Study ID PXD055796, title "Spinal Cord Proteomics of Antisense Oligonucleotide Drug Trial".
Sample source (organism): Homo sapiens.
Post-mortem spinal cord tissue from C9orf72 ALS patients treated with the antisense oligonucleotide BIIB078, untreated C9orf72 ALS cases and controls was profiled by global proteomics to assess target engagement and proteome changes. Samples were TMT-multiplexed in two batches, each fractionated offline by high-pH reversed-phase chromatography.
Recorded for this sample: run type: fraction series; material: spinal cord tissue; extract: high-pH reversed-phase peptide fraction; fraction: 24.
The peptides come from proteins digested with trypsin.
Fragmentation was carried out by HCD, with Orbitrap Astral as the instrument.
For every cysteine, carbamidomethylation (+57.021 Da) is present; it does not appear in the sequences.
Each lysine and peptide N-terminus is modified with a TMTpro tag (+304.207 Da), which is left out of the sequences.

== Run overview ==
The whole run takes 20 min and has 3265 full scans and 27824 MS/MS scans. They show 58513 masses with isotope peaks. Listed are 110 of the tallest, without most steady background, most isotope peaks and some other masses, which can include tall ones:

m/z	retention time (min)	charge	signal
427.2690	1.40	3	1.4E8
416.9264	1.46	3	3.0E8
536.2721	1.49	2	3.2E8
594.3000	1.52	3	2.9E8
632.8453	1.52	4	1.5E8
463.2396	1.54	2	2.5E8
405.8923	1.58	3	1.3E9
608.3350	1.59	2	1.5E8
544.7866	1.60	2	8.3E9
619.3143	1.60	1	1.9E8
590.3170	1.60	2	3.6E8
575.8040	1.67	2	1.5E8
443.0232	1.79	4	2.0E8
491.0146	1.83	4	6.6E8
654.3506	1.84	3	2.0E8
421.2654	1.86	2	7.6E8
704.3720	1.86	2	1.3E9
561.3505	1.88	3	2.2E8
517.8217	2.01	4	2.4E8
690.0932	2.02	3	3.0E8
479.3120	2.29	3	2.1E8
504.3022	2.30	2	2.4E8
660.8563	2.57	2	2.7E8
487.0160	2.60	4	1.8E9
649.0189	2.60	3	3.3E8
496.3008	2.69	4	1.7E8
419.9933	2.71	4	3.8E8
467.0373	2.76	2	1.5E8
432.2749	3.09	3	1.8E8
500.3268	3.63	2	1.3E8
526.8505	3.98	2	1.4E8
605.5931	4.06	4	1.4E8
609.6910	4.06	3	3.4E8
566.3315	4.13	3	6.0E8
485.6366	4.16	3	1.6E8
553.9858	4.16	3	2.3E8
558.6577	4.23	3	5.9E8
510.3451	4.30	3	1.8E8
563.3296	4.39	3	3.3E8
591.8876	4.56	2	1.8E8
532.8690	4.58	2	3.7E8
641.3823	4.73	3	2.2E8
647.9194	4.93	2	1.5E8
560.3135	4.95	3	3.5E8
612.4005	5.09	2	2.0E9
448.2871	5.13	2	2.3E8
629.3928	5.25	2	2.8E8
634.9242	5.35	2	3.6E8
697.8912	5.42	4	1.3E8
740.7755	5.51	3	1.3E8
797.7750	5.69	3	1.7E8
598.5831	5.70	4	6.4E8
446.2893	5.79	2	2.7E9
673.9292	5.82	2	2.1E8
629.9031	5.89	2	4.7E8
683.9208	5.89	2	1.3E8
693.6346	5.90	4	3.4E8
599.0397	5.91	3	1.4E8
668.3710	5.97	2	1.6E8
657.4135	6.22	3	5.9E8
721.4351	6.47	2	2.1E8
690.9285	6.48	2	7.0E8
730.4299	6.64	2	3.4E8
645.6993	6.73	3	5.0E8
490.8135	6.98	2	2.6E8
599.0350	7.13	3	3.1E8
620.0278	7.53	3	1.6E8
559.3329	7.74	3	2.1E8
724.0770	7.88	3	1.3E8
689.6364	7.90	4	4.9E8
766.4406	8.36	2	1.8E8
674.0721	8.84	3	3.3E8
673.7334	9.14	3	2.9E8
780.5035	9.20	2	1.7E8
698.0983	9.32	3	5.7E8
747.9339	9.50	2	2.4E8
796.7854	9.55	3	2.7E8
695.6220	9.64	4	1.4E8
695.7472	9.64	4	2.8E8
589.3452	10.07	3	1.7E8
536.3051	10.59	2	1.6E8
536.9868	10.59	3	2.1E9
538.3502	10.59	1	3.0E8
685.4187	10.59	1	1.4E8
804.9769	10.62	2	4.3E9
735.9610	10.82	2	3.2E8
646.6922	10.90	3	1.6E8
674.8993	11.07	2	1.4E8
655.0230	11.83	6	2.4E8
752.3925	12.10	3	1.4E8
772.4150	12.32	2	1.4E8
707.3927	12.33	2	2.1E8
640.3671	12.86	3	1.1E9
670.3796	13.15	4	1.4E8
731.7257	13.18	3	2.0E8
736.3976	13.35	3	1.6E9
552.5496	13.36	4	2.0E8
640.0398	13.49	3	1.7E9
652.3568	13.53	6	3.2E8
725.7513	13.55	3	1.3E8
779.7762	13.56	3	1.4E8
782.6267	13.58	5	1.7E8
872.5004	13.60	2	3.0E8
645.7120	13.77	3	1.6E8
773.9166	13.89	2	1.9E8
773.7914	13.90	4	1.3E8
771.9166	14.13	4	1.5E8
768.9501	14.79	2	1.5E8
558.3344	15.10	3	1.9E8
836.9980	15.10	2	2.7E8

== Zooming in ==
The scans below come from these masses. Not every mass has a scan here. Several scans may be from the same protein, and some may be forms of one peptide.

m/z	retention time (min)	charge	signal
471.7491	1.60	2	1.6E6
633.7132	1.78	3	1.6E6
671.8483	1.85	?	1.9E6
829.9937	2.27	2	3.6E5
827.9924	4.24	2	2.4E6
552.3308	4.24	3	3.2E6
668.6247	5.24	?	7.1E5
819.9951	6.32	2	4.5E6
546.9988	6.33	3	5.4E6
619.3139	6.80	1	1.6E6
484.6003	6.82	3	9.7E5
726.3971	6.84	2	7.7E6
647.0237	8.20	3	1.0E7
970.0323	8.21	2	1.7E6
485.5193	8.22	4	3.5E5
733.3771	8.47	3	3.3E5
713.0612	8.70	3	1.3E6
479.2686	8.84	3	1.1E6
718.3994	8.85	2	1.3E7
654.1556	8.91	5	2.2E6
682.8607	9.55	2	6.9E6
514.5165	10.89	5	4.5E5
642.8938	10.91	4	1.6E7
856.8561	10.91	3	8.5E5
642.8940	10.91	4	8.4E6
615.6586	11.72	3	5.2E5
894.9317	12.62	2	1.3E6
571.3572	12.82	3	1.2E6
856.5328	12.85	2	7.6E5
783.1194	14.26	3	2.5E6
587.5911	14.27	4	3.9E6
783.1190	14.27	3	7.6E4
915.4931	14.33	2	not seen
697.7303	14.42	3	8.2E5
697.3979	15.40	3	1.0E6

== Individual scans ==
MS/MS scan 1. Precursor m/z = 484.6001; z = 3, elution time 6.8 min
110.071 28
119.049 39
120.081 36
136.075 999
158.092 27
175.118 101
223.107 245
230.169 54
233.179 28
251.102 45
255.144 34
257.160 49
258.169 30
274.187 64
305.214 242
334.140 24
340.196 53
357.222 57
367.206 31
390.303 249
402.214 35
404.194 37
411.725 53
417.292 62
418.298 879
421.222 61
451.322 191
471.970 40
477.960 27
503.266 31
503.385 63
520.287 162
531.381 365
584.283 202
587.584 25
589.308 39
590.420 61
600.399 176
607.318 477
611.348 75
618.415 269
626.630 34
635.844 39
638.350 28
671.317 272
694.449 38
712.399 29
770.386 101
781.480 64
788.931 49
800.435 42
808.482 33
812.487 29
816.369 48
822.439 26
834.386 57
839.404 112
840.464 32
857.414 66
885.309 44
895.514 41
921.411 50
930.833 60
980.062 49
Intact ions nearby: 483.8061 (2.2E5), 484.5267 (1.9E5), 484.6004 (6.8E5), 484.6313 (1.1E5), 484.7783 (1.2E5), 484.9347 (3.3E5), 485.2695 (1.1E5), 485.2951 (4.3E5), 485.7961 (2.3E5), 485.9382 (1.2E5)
Explained peaks:
  175.118 y(1) +R
  274.187 y(2) +V
  421.222 y(3) +M[+15.9949]
  584.283 y(4) +Y
  671.317 y(5) +S
  834.386 y(6) +Y
  921.411 y(7) +S
  418.298 b(1) +L
  531.381 b(2) +I
  618.415 b(3) +S
  781.480 b(4) +Y
  158.092 y(1)-NH3
  257.160 y(2)-NH3
  357.222 y(3)-CH4SO
  404.194 y(3)-NH3
  520.287 y(4)-CH4SO
  607.318 y(5)-CH4SO
  770.386 y(6)-CH4SO
  816.369 y(6)-H2O
  857.414 y(7)-CH4SO
  600.399 b(3)-H2O
  390.303 a(1)
  503.385 a(2)
  590.420 a(3)
  223.107 internal-SY-CO
  251.102 internal-SY
  136.075 imm Y
  305.214 tag ion
Leading candidate: LISYSYM[+15.9949]VR (prob. 99%)
Probably mixed in: IIYGGSVTGATCK (4+), giving y(1) 451.322, y(2) 611.348, b(3) 694.449, y(3) 712.399, b(5) 808.482, b(6) 895.514

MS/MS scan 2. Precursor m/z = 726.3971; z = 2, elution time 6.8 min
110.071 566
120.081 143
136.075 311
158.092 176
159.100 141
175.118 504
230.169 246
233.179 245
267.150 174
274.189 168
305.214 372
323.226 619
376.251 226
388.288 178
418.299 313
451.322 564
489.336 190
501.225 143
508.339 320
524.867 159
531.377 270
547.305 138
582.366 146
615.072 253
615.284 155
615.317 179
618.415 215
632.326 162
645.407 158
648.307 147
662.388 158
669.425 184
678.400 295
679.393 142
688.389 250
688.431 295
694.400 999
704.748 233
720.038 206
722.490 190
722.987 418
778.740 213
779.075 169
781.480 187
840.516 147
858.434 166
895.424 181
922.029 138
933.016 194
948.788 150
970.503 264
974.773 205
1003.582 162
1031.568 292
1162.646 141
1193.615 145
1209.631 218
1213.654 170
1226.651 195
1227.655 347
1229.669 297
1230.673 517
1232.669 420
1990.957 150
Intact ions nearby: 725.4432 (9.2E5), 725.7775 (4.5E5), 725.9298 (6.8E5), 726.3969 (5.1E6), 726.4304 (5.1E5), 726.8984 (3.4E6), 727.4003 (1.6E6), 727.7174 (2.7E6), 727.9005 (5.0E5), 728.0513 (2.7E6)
Same neutral mass as scan 1, in a different charge state and at about the same time. Recurring here: that scan's b(1), b(2), b(3), b(4), y(1) and y(2).
Explained peaks:
  175.118 y(1) +R
  274.189 y(2) +V
  418.299 b(1) +L
  531.377 b(2) +I
  618.415 b(3) +S
  781.480 b(4) +Y
  1031.568 b(6) +SY
  158.092 y(1)-NH3
  970.503 y(8)-CH4SO
  1003.582 a(6)
  694.400 prec-CH4SO^2
  136.075 imm Y
  305.214 tag ion
Leading candidate: LISYSYM[+15.9949]VR (prob. 99%)

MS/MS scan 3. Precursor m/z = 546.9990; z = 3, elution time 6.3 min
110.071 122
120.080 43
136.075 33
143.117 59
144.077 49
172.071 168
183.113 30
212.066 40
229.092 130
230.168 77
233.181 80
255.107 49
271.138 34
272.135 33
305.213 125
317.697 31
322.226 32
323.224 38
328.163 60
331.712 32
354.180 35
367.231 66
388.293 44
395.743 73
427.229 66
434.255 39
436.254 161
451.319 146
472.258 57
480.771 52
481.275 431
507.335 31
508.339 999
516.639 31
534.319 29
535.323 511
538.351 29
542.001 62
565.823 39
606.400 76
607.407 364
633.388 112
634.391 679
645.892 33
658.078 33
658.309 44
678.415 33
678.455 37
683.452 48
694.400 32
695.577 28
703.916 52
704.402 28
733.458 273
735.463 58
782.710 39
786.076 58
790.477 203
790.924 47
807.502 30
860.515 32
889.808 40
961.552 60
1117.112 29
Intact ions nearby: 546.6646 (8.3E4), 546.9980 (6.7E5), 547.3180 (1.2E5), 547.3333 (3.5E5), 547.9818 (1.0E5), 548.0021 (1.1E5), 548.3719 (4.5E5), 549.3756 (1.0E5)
Explained peaks:
  451.319 y(1) +K
  508.339 y(2) +G
  607.407 y(3) +V
  735.463 y(5) +GA
  436.254 b(1) +M
  535.323 b(2) +V
  634.391 b(3) +V
  733.458 b(4) +V
  790.477 b(5) +G
  961.552 b(7) +NG
  606.400 a(3)
  144.077 internal-GN-CO
  172.071 internal-GN
  229.092 internal-GNG
  271.138 internal-VGN
  328.163 internal-VGNG
  305.213 tag ion
Leading candidate: MVVVGNGAVGK (prob. 99%)

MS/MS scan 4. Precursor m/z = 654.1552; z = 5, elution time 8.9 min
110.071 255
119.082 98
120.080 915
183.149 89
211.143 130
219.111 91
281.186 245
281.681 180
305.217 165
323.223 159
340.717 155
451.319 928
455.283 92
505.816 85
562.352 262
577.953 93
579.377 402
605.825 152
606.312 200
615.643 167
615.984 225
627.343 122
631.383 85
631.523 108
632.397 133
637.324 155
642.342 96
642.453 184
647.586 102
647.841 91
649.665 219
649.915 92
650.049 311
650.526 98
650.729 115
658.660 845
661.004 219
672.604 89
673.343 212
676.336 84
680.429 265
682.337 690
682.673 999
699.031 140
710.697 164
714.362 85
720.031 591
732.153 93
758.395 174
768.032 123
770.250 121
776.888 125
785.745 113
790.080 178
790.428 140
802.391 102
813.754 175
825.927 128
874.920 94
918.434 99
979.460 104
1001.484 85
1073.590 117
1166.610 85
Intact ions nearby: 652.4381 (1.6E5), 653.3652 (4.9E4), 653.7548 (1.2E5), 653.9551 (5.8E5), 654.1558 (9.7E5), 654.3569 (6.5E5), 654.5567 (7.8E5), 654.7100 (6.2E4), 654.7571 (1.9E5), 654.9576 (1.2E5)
Explained peaks:
  451.319 y(1) +K
  579.377 y(2) +Q
  680.429 y(3) +T
  340.717 y(3)^2
  455.283 b(3)^2 +KGD
  505.816 b(4)^2 +T
  825.927 b(9)^2
  615.643 b(11)^3 +GH
  658.660 b(12)^3 +E
  682.337 b(13)^3 +A
  720.031 b(14)^3 +L
  790.080 b(16)^3 +PL
  813.754 b(17)^3 +A
  562.352 y(2)-NH3
  281.681 y(2)-NH3^2
  183.149 internal-LP-CO
  211.143 internal-LP
  219.111 internal-AF
  110.071 imm H
  120.080 imm F
  682.673 b(13)^3+i
Leading candidate: KGDTFSCM[+15.9949]VGHEALPLAFTQK with an M+1 precursor (prob. 98%)

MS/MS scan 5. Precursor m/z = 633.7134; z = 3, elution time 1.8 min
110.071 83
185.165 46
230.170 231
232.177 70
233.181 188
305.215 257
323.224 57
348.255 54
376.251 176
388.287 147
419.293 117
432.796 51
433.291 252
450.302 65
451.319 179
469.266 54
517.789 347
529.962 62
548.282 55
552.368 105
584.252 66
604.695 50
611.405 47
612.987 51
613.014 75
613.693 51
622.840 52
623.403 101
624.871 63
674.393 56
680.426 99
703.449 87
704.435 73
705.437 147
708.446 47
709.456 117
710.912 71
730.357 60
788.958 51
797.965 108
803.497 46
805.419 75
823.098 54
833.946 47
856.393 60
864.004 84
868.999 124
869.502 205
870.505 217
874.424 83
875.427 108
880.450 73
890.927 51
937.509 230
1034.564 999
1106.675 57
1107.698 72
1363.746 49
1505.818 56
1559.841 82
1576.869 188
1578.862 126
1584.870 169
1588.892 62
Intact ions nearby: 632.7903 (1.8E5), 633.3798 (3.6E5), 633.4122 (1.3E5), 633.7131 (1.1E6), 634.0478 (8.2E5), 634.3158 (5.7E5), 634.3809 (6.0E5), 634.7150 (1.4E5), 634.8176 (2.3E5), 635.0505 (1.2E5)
Explained peaks:
  451.319 y(1) +K
  552.368 y(2) +T
  623.403 y(3) +A
  680.426 y(4) +G
  937.509 y(6) +PC
  1034.564 y(7) +P
  517.789 y(7)^2
  376.251 b(1) +A
  433.291 b(3)^2 +GK
  674.393 b(8)^2
  348.255 a(1)
  584.252 internal-PPCGAT
  305.215 tag ion
Leading candidate: AGKPPCGATK (prob. 99%)

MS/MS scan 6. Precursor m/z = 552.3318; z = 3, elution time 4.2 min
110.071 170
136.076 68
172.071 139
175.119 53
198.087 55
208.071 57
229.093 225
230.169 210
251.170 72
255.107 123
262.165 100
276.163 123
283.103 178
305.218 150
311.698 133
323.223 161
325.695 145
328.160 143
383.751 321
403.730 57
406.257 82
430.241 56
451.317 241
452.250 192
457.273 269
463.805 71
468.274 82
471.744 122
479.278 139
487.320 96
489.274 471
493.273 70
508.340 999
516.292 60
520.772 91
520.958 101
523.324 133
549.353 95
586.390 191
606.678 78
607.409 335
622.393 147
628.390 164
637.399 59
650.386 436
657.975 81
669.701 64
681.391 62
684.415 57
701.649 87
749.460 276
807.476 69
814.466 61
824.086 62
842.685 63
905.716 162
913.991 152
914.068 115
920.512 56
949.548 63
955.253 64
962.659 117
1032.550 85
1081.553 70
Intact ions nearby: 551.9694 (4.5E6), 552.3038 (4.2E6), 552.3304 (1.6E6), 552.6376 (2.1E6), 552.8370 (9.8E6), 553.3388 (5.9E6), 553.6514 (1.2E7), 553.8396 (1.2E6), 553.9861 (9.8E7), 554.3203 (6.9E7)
Relative to scan 3, the neutral mass is about 16.00 Da heavier. Recurring here: scan 3's y(1), y(2) and y(3). Shifted by that mass: that scan's b(1) to 452.250, b(3) to 650.386, b(4) to 749.460.
Explained peaks:
  451.317 y(1) +K
  508.340 y(2) +G
  607.409 y(3) +V
  452.250 b(1) +M[+15.9949]
  650.386 b(3) +VV
  749.460 b(4) +V
  920.512 b(6) +GN
  487.320 b(2)-CH4SO
  586.390 b(3)-CH4SO
  523.324 a(2)
  622.393 a(3)
  229.093 internal-GNG
  328.160 internal-VGNG
Leading candidate: M[+15.9949]VVVGNGAVGK (prob. 99%)

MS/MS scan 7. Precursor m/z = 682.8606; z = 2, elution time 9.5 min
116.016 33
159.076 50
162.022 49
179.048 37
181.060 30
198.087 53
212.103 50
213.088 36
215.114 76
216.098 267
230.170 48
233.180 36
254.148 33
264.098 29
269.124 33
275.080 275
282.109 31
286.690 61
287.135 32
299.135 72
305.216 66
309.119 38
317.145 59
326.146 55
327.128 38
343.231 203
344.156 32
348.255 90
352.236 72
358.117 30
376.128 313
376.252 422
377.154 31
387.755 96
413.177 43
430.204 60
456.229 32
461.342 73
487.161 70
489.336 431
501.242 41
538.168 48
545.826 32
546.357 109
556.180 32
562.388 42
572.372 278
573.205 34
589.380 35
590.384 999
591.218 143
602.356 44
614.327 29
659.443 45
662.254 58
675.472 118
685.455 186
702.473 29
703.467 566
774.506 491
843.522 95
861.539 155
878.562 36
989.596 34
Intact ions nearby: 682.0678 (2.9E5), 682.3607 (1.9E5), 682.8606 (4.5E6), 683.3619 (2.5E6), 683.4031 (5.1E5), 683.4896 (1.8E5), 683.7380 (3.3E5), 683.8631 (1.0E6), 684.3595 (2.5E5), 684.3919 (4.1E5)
Explained peaks: none made
Leading candidate: no peptide assigned

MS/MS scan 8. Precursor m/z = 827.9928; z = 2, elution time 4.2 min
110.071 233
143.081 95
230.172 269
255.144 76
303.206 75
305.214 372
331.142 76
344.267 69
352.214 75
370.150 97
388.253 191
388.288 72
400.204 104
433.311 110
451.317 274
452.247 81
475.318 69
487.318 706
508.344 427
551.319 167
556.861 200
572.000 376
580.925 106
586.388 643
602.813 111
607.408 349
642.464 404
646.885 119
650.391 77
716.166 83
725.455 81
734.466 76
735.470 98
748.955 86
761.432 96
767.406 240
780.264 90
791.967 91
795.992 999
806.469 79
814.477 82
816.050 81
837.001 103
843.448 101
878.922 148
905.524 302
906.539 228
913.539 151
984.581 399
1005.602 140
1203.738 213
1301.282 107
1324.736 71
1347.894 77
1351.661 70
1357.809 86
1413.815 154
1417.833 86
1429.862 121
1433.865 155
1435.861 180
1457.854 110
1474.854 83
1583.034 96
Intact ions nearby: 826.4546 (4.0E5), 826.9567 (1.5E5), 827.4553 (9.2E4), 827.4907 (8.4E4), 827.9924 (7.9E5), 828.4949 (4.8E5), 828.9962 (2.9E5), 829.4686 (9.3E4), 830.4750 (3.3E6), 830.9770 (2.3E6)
The same neutral mass as scan 6, in a different charge state and at about the same time. Shared peaks include scan 6's b(1), b(3), y(1), y(2) and y(3).
Explained peaks:
  451.317 y(1) +K
  508.344 y(2) +G
  607.408 y(3) +V
  735.470 y(5) +GA
  906.539 y(7) +GN
  1005.602 y(8) +V
  1203.738 y(10) +VV
  452.247 b(1) +M[+15.9949]
  551.319 b(2) +V
  650.391 b(3) +V
  806.469 b(5) +VG
  433.311 y(1)-H2O
  487.318 b(2)-CH4SO
  586.388 b(3)-CH4SO
  913.539 b(7)-CH4SO
  984.581 b(8)-CH4SO
  795.992 prec-CH4SO^2
  305.214 tag ion
Leading candidate: M[+15.9949]VVVGNGAVGK (prob. 99%)

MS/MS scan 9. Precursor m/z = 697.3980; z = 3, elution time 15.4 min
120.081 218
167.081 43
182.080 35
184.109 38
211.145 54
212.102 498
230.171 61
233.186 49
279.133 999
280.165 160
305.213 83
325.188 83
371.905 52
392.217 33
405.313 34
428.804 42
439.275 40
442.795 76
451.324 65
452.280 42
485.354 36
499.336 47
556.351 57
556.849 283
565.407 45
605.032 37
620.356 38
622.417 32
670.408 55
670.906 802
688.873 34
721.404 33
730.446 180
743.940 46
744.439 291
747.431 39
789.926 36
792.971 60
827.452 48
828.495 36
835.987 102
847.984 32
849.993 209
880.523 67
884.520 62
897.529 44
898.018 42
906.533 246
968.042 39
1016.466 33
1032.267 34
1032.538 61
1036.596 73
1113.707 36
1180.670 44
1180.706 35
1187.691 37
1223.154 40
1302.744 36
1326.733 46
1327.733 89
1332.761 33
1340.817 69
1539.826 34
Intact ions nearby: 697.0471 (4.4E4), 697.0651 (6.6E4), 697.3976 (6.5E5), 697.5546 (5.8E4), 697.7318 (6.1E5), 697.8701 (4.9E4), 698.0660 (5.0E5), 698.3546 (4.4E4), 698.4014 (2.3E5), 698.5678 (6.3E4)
Explained peaks:
  182.080 y(1) +Y
  279.133 y(2) +P
  392.217 y(3) +L
  452.280 b(1) +F
  442.795 b(2)^2 +K
  499.336 b(3)^2 +L
  556.849 b(4)^2 +D
  1340.817 b(6) +LD
  670.906 b(6)^2
  744.439 b(7)^2 +F
  792.971 b(8)^2 +P
  849.993 b(9)^2 +N
  906.533 b(10)^2 +L
  897.529 b(10)-H2O^2
  898.018 b(10)-NH3^2
  184.109 internal-PN-CO
  211.145 internal-LP
  212.102 internal-PN
  325.188 internal-PNL
  120.081 imm F
  305.213 tag ion
Leading candidate: FKLDLDFPNLPY (prob. 99%)

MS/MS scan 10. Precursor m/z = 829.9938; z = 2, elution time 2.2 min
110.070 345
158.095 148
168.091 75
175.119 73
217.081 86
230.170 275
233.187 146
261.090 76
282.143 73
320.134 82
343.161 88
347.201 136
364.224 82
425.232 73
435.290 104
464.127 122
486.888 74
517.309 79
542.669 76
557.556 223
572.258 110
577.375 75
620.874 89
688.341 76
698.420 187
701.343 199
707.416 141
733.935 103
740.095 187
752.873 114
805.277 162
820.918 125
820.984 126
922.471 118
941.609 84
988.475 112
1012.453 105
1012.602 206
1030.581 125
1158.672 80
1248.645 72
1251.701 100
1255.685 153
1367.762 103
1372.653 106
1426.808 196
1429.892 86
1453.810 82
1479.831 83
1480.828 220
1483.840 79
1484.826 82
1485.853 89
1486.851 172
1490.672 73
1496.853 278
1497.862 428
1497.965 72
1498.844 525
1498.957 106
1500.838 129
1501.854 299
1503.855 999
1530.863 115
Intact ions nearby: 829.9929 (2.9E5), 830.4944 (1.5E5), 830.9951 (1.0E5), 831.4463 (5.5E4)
Explained peaks:
  175.119 y(1) +R
  347.201 y(3) +TA
  517.309 y(5) +VA
  922.471 y(9)
  941.609 b(3) +KGF
  707.416 b(8)^2
  158.095 y(1)-NH3
  698.420 b(8)-H2O^2
  733.935 b(9)-H2O^2
  820.984 prec-H2O^2
Leading candidate: KGFNSVATAR (prob. 90%)

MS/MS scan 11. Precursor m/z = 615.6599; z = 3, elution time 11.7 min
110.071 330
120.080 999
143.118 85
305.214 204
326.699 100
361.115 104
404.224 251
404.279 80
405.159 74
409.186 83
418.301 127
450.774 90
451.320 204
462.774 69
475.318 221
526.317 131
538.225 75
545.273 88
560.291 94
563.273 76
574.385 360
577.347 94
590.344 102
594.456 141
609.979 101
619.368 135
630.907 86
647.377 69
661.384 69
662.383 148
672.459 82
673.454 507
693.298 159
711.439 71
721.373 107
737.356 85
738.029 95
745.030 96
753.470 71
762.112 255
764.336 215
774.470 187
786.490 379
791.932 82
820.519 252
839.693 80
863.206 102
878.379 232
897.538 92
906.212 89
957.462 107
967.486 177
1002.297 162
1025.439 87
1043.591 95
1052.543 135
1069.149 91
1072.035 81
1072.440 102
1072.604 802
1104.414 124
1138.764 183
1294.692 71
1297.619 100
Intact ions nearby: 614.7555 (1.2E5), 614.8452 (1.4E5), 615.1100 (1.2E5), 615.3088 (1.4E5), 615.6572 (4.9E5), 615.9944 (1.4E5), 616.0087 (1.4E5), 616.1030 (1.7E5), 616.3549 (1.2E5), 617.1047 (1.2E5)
Explained peaks:
  404.224 y(4)
  693.298 y(6) +CE
  764.336 y(7) +A
  878.379 y(8) +N
  1025.439 y(9) +F
  418.301 b(1) +L
  475.318 b(2) +G
  574.385 b(3) +V
  673.454 b(4) +V
  820.519 b(5) +F
  1294.692 b(9)-H2O
  609.979 prec-NH3^3
  361.115 internal-ACE
  409.186 internal-FFN
  120.080 imm F
  305.214 tag ion
Leading candidate: LGVVFFNACEAASR (prob. 99%)

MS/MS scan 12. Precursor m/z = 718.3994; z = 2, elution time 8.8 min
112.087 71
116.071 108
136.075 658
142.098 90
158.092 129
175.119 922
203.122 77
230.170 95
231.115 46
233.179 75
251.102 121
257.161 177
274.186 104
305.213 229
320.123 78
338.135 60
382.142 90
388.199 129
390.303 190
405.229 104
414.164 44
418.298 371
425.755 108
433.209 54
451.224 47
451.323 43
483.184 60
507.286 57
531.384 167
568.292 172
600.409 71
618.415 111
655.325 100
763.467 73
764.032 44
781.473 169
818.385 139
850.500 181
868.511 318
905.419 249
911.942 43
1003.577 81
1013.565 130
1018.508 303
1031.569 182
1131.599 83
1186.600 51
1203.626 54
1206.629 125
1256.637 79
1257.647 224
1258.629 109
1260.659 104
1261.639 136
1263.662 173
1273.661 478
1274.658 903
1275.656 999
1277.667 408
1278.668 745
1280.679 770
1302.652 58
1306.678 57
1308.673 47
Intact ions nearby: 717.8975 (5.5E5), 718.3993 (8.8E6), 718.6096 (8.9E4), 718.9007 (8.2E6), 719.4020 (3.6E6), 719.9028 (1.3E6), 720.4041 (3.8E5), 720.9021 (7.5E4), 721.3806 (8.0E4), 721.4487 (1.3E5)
Against scan 1, this peptide measures about 15.99 Da lighter. The peaks in common include scan 1's b(1), b(2), b(3), b(4), y(1) and y(2). Shifted by that mass: scan 1's y(3) to 405.229, y(4) to 568.292, y(5) to 655.325, y(6) to 818.385, y(7) to 905.419.
Explained peaks:
  175.119 y(1) +R
  274.186 y(2) +V
  405.229 y(3) +M
  568.292 y(4) +Y
  655.325 y(5) +S
  818.385 y(6) +Y
  905.419 y(7) +S
  1018.508 y(8) +I
  418.298 b(1) +L
  531.384 b(2) +I
  618.415 b(3) +S
  781.473 b(4) +Y
  868.511 b(5) +S
  1031.569 b(6) +Y
  158.092 y(1)-NH3
  257.161 y(2)-NH3
  388.199 y(3)-NH3
  600.409 b(3)-H2O
  763.467 b(4)-H2O
  850.500 b(5)-H2O
  1013.565 b(6)-H2O
  390.303 a(1)
  1003.577 a(6)
  203.122 internal-MV-CO
  231.115 internal-MV
  251.102 internal-SY
  320.123 internal-SYS-H2O
  338.135 internal-SYS
  382.142 internal-SYM
  414.164 internal-YSY
  112.087 imm R-NH3
  136.075 imm Y
  305.213 tag ion
Leading candidate: LISYSYMVR (prob. 99%)

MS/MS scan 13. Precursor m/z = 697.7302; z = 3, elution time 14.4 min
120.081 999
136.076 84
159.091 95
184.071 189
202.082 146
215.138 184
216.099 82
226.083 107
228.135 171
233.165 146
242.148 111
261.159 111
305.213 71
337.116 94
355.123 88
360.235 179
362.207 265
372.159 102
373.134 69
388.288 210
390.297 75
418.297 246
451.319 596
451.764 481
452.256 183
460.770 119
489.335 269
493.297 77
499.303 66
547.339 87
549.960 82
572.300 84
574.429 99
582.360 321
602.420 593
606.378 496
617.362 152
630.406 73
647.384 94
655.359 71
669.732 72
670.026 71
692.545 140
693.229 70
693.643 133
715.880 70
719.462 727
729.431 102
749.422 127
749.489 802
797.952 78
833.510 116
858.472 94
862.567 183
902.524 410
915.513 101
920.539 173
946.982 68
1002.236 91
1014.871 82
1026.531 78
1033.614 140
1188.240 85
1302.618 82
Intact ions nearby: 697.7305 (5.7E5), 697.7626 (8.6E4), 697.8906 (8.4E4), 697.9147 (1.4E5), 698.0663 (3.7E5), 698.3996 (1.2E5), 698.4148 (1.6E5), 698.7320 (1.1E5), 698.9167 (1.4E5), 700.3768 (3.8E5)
Explained peaks:
  451.319 y(1) +K
  582.360 y(2) +M
  729.431 y(3) +F
  858.472 y(4) +E
  418.297 b(1) +I
  489.335 b(2) +A
  602.420 b(3) +L
  749.489 b(4) +F
  862.567 b(5) +L
  574.429 a(3)
  355.123 internal-NEE-H2O
  373.134 internal-NEE
  120.081 imm F
  305.213 tag ion
Leading candidate: IALFLQNEEFMK (prob. 99%)

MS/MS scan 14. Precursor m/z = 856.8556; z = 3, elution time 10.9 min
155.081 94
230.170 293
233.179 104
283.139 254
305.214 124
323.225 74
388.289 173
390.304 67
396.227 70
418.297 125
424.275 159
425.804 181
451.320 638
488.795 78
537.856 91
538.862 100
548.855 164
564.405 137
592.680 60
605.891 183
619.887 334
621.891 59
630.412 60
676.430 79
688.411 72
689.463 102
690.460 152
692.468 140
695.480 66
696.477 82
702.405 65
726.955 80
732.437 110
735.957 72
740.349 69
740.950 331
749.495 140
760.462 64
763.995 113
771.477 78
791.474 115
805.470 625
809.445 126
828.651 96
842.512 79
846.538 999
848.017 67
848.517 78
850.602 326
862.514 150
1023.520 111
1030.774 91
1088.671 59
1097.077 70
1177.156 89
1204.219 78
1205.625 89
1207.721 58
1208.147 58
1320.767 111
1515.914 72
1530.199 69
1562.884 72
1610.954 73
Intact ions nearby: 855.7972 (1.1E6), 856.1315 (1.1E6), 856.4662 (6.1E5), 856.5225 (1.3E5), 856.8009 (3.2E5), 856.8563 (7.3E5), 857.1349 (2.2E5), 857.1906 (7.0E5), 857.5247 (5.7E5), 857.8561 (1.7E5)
Explained peaks:
  451.320 y(1) +K
  564.405 y(2) +L
  692.468 y(3) +Q
  749.495 y(4) +G
  846.538 y(5) +P
  1088.671 y(7) +EL
  418.297 b(1) +L
  850.602 b(2) +K
  425.804 b(2)^2
  619.887 b(5)^2 +PQY
  676.430 b(6)^2 +L
  740.950 b(7)^2 +E
  805.470 b(8)^2 +E
  732.437 b(7)-NH3^2
  390.304 a(1)
  155.081 internal-PG
  283.139 internal-PGQ
  396.227 internal-LPGQ
  305.214 tag ion
Leading candidate: LKPQYLEELPGQLK (prob. 99%)

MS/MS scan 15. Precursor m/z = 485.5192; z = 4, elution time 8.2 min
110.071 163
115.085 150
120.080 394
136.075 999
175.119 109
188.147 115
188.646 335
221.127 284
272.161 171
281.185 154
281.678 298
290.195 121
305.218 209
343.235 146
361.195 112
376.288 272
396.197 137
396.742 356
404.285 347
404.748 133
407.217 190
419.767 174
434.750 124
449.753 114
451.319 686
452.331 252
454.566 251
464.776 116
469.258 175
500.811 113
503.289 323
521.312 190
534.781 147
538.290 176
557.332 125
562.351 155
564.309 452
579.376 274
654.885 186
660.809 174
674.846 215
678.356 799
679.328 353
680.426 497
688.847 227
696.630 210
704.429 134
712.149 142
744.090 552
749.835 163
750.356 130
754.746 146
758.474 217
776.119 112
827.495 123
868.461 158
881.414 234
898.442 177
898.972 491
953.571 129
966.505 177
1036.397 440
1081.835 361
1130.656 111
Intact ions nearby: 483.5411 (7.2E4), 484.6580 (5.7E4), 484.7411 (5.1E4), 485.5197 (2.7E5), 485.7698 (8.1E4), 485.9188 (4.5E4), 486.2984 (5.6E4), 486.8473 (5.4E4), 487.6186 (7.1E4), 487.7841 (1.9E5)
Explained peaks:
  451.319 y(1) +K
  579.376 y(2) +Q
  290.195 y(2)^2
  680.426 y(3) +T
  827.495 y(4) +F
  464.776 y(5)^2 +T
  521.312 y(6)^2 +L
  404.285 b(1) +V
  564.309 b(2) +C
  678.356 b(3) +N
  898.442 b(5) +YG
  562.351 y(2)-NH3
  281.678 y(2)-NH3^2
  881.414 b(5)-NH3
  376.288 a(1)
  272.161 internal-GLT
  120.080 imm F
  136.075 imm Y
Leading candidate: VCNYGLTFTQK (prob. 99%)

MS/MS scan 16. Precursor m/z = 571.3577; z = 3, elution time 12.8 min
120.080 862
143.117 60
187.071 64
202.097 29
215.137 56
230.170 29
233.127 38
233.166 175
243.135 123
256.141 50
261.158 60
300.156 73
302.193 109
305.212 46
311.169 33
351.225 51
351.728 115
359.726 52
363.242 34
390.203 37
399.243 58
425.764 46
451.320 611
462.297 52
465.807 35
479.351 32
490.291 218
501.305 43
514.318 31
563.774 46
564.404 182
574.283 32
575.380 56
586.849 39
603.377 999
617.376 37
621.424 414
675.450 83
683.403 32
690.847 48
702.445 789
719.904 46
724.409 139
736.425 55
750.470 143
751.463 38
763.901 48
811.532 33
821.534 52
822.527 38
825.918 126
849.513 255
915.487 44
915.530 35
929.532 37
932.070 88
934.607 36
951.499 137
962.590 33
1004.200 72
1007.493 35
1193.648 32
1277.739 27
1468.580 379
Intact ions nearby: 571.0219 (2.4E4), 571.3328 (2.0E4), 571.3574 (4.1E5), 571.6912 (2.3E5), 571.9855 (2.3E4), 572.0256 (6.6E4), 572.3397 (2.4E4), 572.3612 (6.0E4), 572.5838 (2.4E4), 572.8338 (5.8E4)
Explained peaks:
  451.320 y(1) +K
  564.404 y(2) +L
  621.424 y(3) +G
  750.470 y(4) +E
  490.291 b(2) +GQ
  603.377 b(3) +L
  702.445 b(4) +V
  849.513 b(5) +F
  962.590 b(6) +L
  462.297 a(2)
  575.380 a(3)
  934.607 a(6)
  187.071 internal-EG
  215.137 internal-LE-CO
  233.166 internal-FL-CO
  243.135 internal-LE
  261.158 internal-FL
  300.156 internal-LEG
  390.203 internal-FLE
  120.080 imm F
  305.212 tag ion
Leading candidate: GQLVFLEGLK (prob. 99%)

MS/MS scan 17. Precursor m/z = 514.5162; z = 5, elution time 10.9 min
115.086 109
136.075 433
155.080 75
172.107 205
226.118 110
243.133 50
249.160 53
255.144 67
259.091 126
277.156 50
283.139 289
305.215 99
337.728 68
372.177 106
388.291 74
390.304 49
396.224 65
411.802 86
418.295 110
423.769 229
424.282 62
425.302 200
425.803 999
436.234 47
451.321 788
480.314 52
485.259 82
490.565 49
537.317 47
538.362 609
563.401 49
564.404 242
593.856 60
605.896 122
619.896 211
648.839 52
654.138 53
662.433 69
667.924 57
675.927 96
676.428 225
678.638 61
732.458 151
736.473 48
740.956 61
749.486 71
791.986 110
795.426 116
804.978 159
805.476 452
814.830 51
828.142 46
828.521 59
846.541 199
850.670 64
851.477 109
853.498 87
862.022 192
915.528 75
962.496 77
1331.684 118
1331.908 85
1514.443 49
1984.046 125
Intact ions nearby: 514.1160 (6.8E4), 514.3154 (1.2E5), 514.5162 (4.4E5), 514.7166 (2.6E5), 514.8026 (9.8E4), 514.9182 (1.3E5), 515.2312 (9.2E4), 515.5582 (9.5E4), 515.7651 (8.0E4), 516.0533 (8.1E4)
Same neutral mass as scan 14, at another charge and at about the same time. Shared peaks include that scan's b(5)^2, b(6)^2, b(7)^2, b(8)^2, y(1), y(2), y(4) and y(5).
Explained peaks:
  451.321 y(1) +K
  564.404 y(2) +L
  749.486 y(4) +GQ
  846.541 y(5) +P
  423.769 y(5)^2
  480.314 y(6)^2 +L
  418.295 b(1) +L
  425.803 b(2)^2 +K
  538.362 b(4)^2 +PQ
  619.896 b(5)^2 +Y
  676.428 b(6)^2 +L
  740.956 b(7)^2 +E
  805.476 b(8)^2 +E
  862.022 b(9)^2 +L
  732.458 y(4)-NH3
  851.477 y(12)-NH3^2
  667.924 b(6)-NH3^2
  853.498 b(9)-NH3^2
  390.304 a(1)
  155.080 internal-PG
  226.118 internal-PQ
  243.133 internal-LE
  249.160 internal-YL-CO
  259.091 internal-EE
  277.156 internal-YL
  283.139 internal-PGQ
  372.177 internal-LEE
  396.224 internal-LPGQ
  485.259 internal-LEEL
  136.075 imm Y
  305.215 tag ion
Leading candidate: LKPQYLEELPGQLK (prob. 99%)

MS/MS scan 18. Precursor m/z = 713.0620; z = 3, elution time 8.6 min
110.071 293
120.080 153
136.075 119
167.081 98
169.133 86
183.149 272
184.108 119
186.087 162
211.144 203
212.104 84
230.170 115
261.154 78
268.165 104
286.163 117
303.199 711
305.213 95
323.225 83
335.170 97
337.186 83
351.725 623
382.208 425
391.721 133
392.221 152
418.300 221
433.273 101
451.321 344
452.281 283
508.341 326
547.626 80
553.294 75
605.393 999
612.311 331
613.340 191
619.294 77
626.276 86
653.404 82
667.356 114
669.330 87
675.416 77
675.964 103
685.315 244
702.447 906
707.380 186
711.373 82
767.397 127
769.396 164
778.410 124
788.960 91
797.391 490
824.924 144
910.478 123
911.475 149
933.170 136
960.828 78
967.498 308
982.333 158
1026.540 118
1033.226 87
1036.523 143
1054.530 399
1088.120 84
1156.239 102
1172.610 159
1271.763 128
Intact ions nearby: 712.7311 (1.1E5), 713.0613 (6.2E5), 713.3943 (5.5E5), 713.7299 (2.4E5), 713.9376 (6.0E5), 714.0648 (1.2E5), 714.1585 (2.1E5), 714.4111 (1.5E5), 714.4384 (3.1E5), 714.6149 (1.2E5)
Explained peaks:
  451.321 y(1) +K
  508.341 y(2) +G
  605.393 y(3) +P
  303.199 y(3)^2
  702.447 y(4) +P
  351.725 y(4)^2
  452.281 b(1) +F
  612.311 b(2) +C
  669.330 b(3) +G
  797.391 b(4) +Q
  910.478 b(5) +L
  967.498 b(6) +G
  1054.530 b(7) +S
  1036.523 b(7)-H2O
  769.396 a(4)
  1026.540 a(7)
  707.380 prec-NH3^3
  183.149 internal-PL-CO
  184.108 internal-NP-CO
  186.087 internal-GQ
  211.144 internal-PL
  212.104 internal-NP
  268.165 internal-PLG
  382.208 internal-PLGN
  120.080 imm F
  305.213 tag ion
Leading candidate: FCGQLGSPLGNPPGK (prob. 99%)

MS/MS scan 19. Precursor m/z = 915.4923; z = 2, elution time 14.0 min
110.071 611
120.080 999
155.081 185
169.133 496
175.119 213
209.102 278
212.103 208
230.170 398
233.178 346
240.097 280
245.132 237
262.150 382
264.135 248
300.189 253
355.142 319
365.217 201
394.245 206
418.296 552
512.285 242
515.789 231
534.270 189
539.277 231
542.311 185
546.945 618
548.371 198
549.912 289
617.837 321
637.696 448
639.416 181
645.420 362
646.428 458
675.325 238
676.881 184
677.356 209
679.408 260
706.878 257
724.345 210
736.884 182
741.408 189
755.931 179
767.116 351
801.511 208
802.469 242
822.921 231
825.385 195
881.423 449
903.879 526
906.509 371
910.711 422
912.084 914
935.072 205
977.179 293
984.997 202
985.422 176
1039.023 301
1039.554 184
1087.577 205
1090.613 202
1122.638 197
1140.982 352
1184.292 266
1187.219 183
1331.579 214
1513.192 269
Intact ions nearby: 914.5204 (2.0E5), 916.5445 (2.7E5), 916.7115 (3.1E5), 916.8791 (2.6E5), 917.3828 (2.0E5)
Explained peaks: none made
Leading candidate: no peptide assigned

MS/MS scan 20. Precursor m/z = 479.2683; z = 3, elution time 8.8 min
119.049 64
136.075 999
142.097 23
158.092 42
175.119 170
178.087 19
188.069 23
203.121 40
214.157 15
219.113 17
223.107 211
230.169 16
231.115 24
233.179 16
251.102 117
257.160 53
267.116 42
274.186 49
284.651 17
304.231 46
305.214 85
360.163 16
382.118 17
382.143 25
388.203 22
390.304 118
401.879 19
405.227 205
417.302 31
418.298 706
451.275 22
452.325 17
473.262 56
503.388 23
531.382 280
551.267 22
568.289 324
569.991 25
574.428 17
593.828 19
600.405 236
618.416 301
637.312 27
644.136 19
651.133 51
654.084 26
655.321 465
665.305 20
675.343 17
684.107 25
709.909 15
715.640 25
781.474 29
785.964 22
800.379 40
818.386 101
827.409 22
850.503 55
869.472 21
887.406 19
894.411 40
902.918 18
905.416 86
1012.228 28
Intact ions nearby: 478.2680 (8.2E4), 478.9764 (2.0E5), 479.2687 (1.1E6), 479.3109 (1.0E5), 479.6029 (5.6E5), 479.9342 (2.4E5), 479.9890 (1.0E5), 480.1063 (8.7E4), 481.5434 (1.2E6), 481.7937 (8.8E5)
Same neutral mass as scan 12, at another charge and at about the same time. The peaks in common include scan 12's b(4), y(1), y(2), y(3), y(4), y(5), y(6) and y(7).
Explained peaks:
  175.119 y(1) +R
  274.186 y(2) +V
  405.227 y(3) +M
  568.289 y(4) +Y
  284.651 y(4)^2
  655.321 y(5) +S
  818.386 y(6) +Y
  905.416 y(7) +S
  418.298 b(1) +L
  531.382 b(2) +I
  618.416 b(3) +S
  781.474 b(4) +Y
  158.092 y(1)-NH3
  257.160 y(2)-NH3
  388.203 y(3)-NH3
  551.267 y(4)-NH3
  637.312 y(5)-H2O
  800.379 y(6)-H2O
  887.406 y(7)-H2O
  600.405 b(3)-H2O
  850.503 b(5)-H2O
  390.304 a(1)
  503.388 a(2)
  473.262 prec-H2O^3
  203.121 internal-MV-CO
  223.107 internal-SY-CO
  231.115 internal-MV
  251.102 internal-SY
  382.143 internal-SYM
  136.075 imm Y
  305.214 tag ion
Leading candidate: LISYSYMVR (prob. 99%)

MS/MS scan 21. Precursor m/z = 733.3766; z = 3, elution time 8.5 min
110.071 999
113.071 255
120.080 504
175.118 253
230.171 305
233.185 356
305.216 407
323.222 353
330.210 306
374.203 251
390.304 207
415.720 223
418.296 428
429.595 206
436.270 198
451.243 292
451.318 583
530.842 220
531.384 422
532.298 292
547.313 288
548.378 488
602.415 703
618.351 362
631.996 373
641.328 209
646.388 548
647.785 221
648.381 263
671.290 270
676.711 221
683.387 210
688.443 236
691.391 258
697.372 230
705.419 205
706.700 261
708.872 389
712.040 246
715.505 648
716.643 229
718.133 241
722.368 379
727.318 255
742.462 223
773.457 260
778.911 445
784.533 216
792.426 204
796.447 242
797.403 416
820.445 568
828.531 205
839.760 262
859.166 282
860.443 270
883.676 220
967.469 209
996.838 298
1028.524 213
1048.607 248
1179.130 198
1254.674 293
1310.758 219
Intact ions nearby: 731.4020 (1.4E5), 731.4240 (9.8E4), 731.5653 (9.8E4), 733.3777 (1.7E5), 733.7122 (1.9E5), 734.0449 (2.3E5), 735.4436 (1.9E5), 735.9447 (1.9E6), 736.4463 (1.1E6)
Explained peaks:
  175.118 y(1) +R
  641.328 y(4) +YM[+15.9949]R
  418.296 b(1) +I
  531.384 b(2) +L
  602.415 b(3) +A
  715.505 b(4) +L
  390.304 a(1)
  712.040 prec-CH4SO^3
  110.071 imm H
  305.216 tag ion
Leading candidate: ILALCMGN[+0.9840]HELYM[+15.9949]RR (prob. 85%)

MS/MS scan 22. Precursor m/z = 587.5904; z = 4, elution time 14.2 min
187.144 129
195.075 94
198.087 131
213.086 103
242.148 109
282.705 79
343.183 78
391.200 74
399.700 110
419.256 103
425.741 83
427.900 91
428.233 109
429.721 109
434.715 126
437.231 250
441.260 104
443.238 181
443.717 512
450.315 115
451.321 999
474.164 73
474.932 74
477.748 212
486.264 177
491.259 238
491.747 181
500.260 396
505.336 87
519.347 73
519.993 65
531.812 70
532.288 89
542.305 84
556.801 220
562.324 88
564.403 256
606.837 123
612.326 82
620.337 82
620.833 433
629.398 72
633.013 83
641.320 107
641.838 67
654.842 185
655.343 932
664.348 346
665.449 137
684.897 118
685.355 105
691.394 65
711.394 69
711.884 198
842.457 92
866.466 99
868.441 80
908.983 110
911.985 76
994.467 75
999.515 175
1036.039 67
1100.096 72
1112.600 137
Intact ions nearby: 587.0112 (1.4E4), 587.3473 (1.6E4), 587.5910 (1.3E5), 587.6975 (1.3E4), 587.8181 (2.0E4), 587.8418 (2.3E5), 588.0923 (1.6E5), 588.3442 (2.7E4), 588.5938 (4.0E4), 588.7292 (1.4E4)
Explained peaks:
  451.321 y(1) +K
  564.403 y(2) +L
  282.705 y(2)^2
  665.449 y(3) +T
  419.256 b(1) +N
  685.355 b(3) +EH
  343.183 b(3)^2
  443.717 b(5)^2 +NS
  999.515 b(6) +I
  500.260 b(6)^2
  1112.600 b(7) +L
  556.801 b(7)^2
  620.833 b(8)^2 +Q
  664.348 b(9)^2 +S
  391.200 b(4)-H2O^2
  434.715 b(5)-H2O^2
  491.259 b(6)-H2O^2
  491.747 b(6)-NH3^2
  612.326 b(8)-NH3^2
  655.343 b(9)-H2O^2
  711.884 b(10)-H2O^2
  242.148 internal-LQ
Leading candidate: NEHNSILQSLLETLK (prob. 99%)

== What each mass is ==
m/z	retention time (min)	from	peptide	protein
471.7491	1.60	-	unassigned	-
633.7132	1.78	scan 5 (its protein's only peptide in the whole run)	AGKPPCGATK	RTF2 (rests on one peptide)
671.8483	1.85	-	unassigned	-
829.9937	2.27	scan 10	KGFNSVATAR	EPHX1
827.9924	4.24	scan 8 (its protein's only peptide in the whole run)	M[+15.9949]VVVGNGAVGK	RAB23 (rests on one peptide)
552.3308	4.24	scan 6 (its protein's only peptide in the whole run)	M[+15.9949]VVVGNGAVGK	RAB23 (rests on one peptide)
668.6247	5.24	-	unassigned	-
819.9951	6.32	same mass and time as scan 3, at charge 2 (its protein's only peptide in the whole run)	MVVVGNGAVGK	RAB23 (rests on one peptide)
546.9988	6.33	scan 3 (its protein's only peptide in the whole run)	MVVVGNGAVGK	RAB23 (rests on one peptide)
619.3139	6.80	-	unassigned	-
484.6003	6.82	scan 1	LISYSYM[+15.9949]VR	EPHX1
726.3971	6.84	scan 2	LISYSYM[+15.9949]VR	EPHX1
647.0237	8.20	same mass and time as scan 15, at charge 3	VCNYGLTFTQK	VDAC3
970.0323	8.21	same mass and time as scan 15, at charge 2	VCNYGLTFTQK	VDAC3
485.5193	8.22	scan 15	VCNYGLTFTQK	VDAC3
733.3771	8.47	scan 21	ILALCMGN[+0.9840]HELYM[+15.9949]RR	MSN (or a close relative)
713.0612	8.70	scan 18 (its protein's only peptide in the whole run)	FCGQLGSPLGNPPGK	C1R (rests on one peptide)
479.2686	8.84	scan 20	LISYSYMVR	EPHX1
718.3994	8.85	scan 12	LISYSYMVR	EPHX1
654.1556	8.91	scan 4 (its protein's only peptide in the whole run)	KGDTFSCM[+15.9949]VGHEALPLAFTQK with an M+1 precursor	IGHA1 (rests on one peptide)
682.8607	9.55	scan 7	unassigned	-
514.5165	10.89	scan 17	LKPQYLEELPGQLK	GSTM3
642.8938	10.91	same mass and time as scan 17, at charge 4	LKPQYLEELPGQLK	GSTM3
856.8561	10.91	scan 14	LKPQYLEELPGQLK	GSTM3
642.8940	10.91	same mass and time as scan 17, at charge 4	LKPQYLEELPGQLK	GSTM3
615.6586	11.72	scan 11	LGVVFFNACEAASR	MAP1S
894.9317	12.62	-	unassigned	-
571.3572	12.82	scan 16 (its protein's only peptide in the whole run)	GQLVFLEGLK	ELP6 (rests on one peptide)
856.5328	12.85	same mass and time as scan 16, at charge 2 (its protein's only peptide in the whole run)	GQLVFLEGLK	ELP6 (rests on one peptide)
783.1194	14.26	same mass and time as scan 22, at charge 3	NEHNSILQSLLETLK	KLC1
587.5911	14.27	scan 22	NEHNSILQSLLETLK	KLC1
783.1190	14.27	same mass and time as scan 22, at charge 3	NEHNSILQSLLETLK	KLC1
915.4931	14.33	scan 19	unassigned	-
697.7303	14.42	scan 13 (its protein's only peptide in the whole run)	IALFLQNEEFMK	CUEDC1 (rests on one peptide)
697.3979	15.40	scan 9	FKLDLDFPNLPY	GSTM3

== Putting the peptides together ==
- Scans 1, 2, 10, 12 and 20: 2 peptides of Epoxide hydrolase 1 (EPHX1, P07099). These scans cover residues 197-206 and 420-428 of its 455 residues.
- Scans 9, 14 and 17: 2 peptides of Glutathione S-transferase Mu 3 (GSTM3, P21266). These scans cover residues 55-66 and 127-140 of its 225 residues.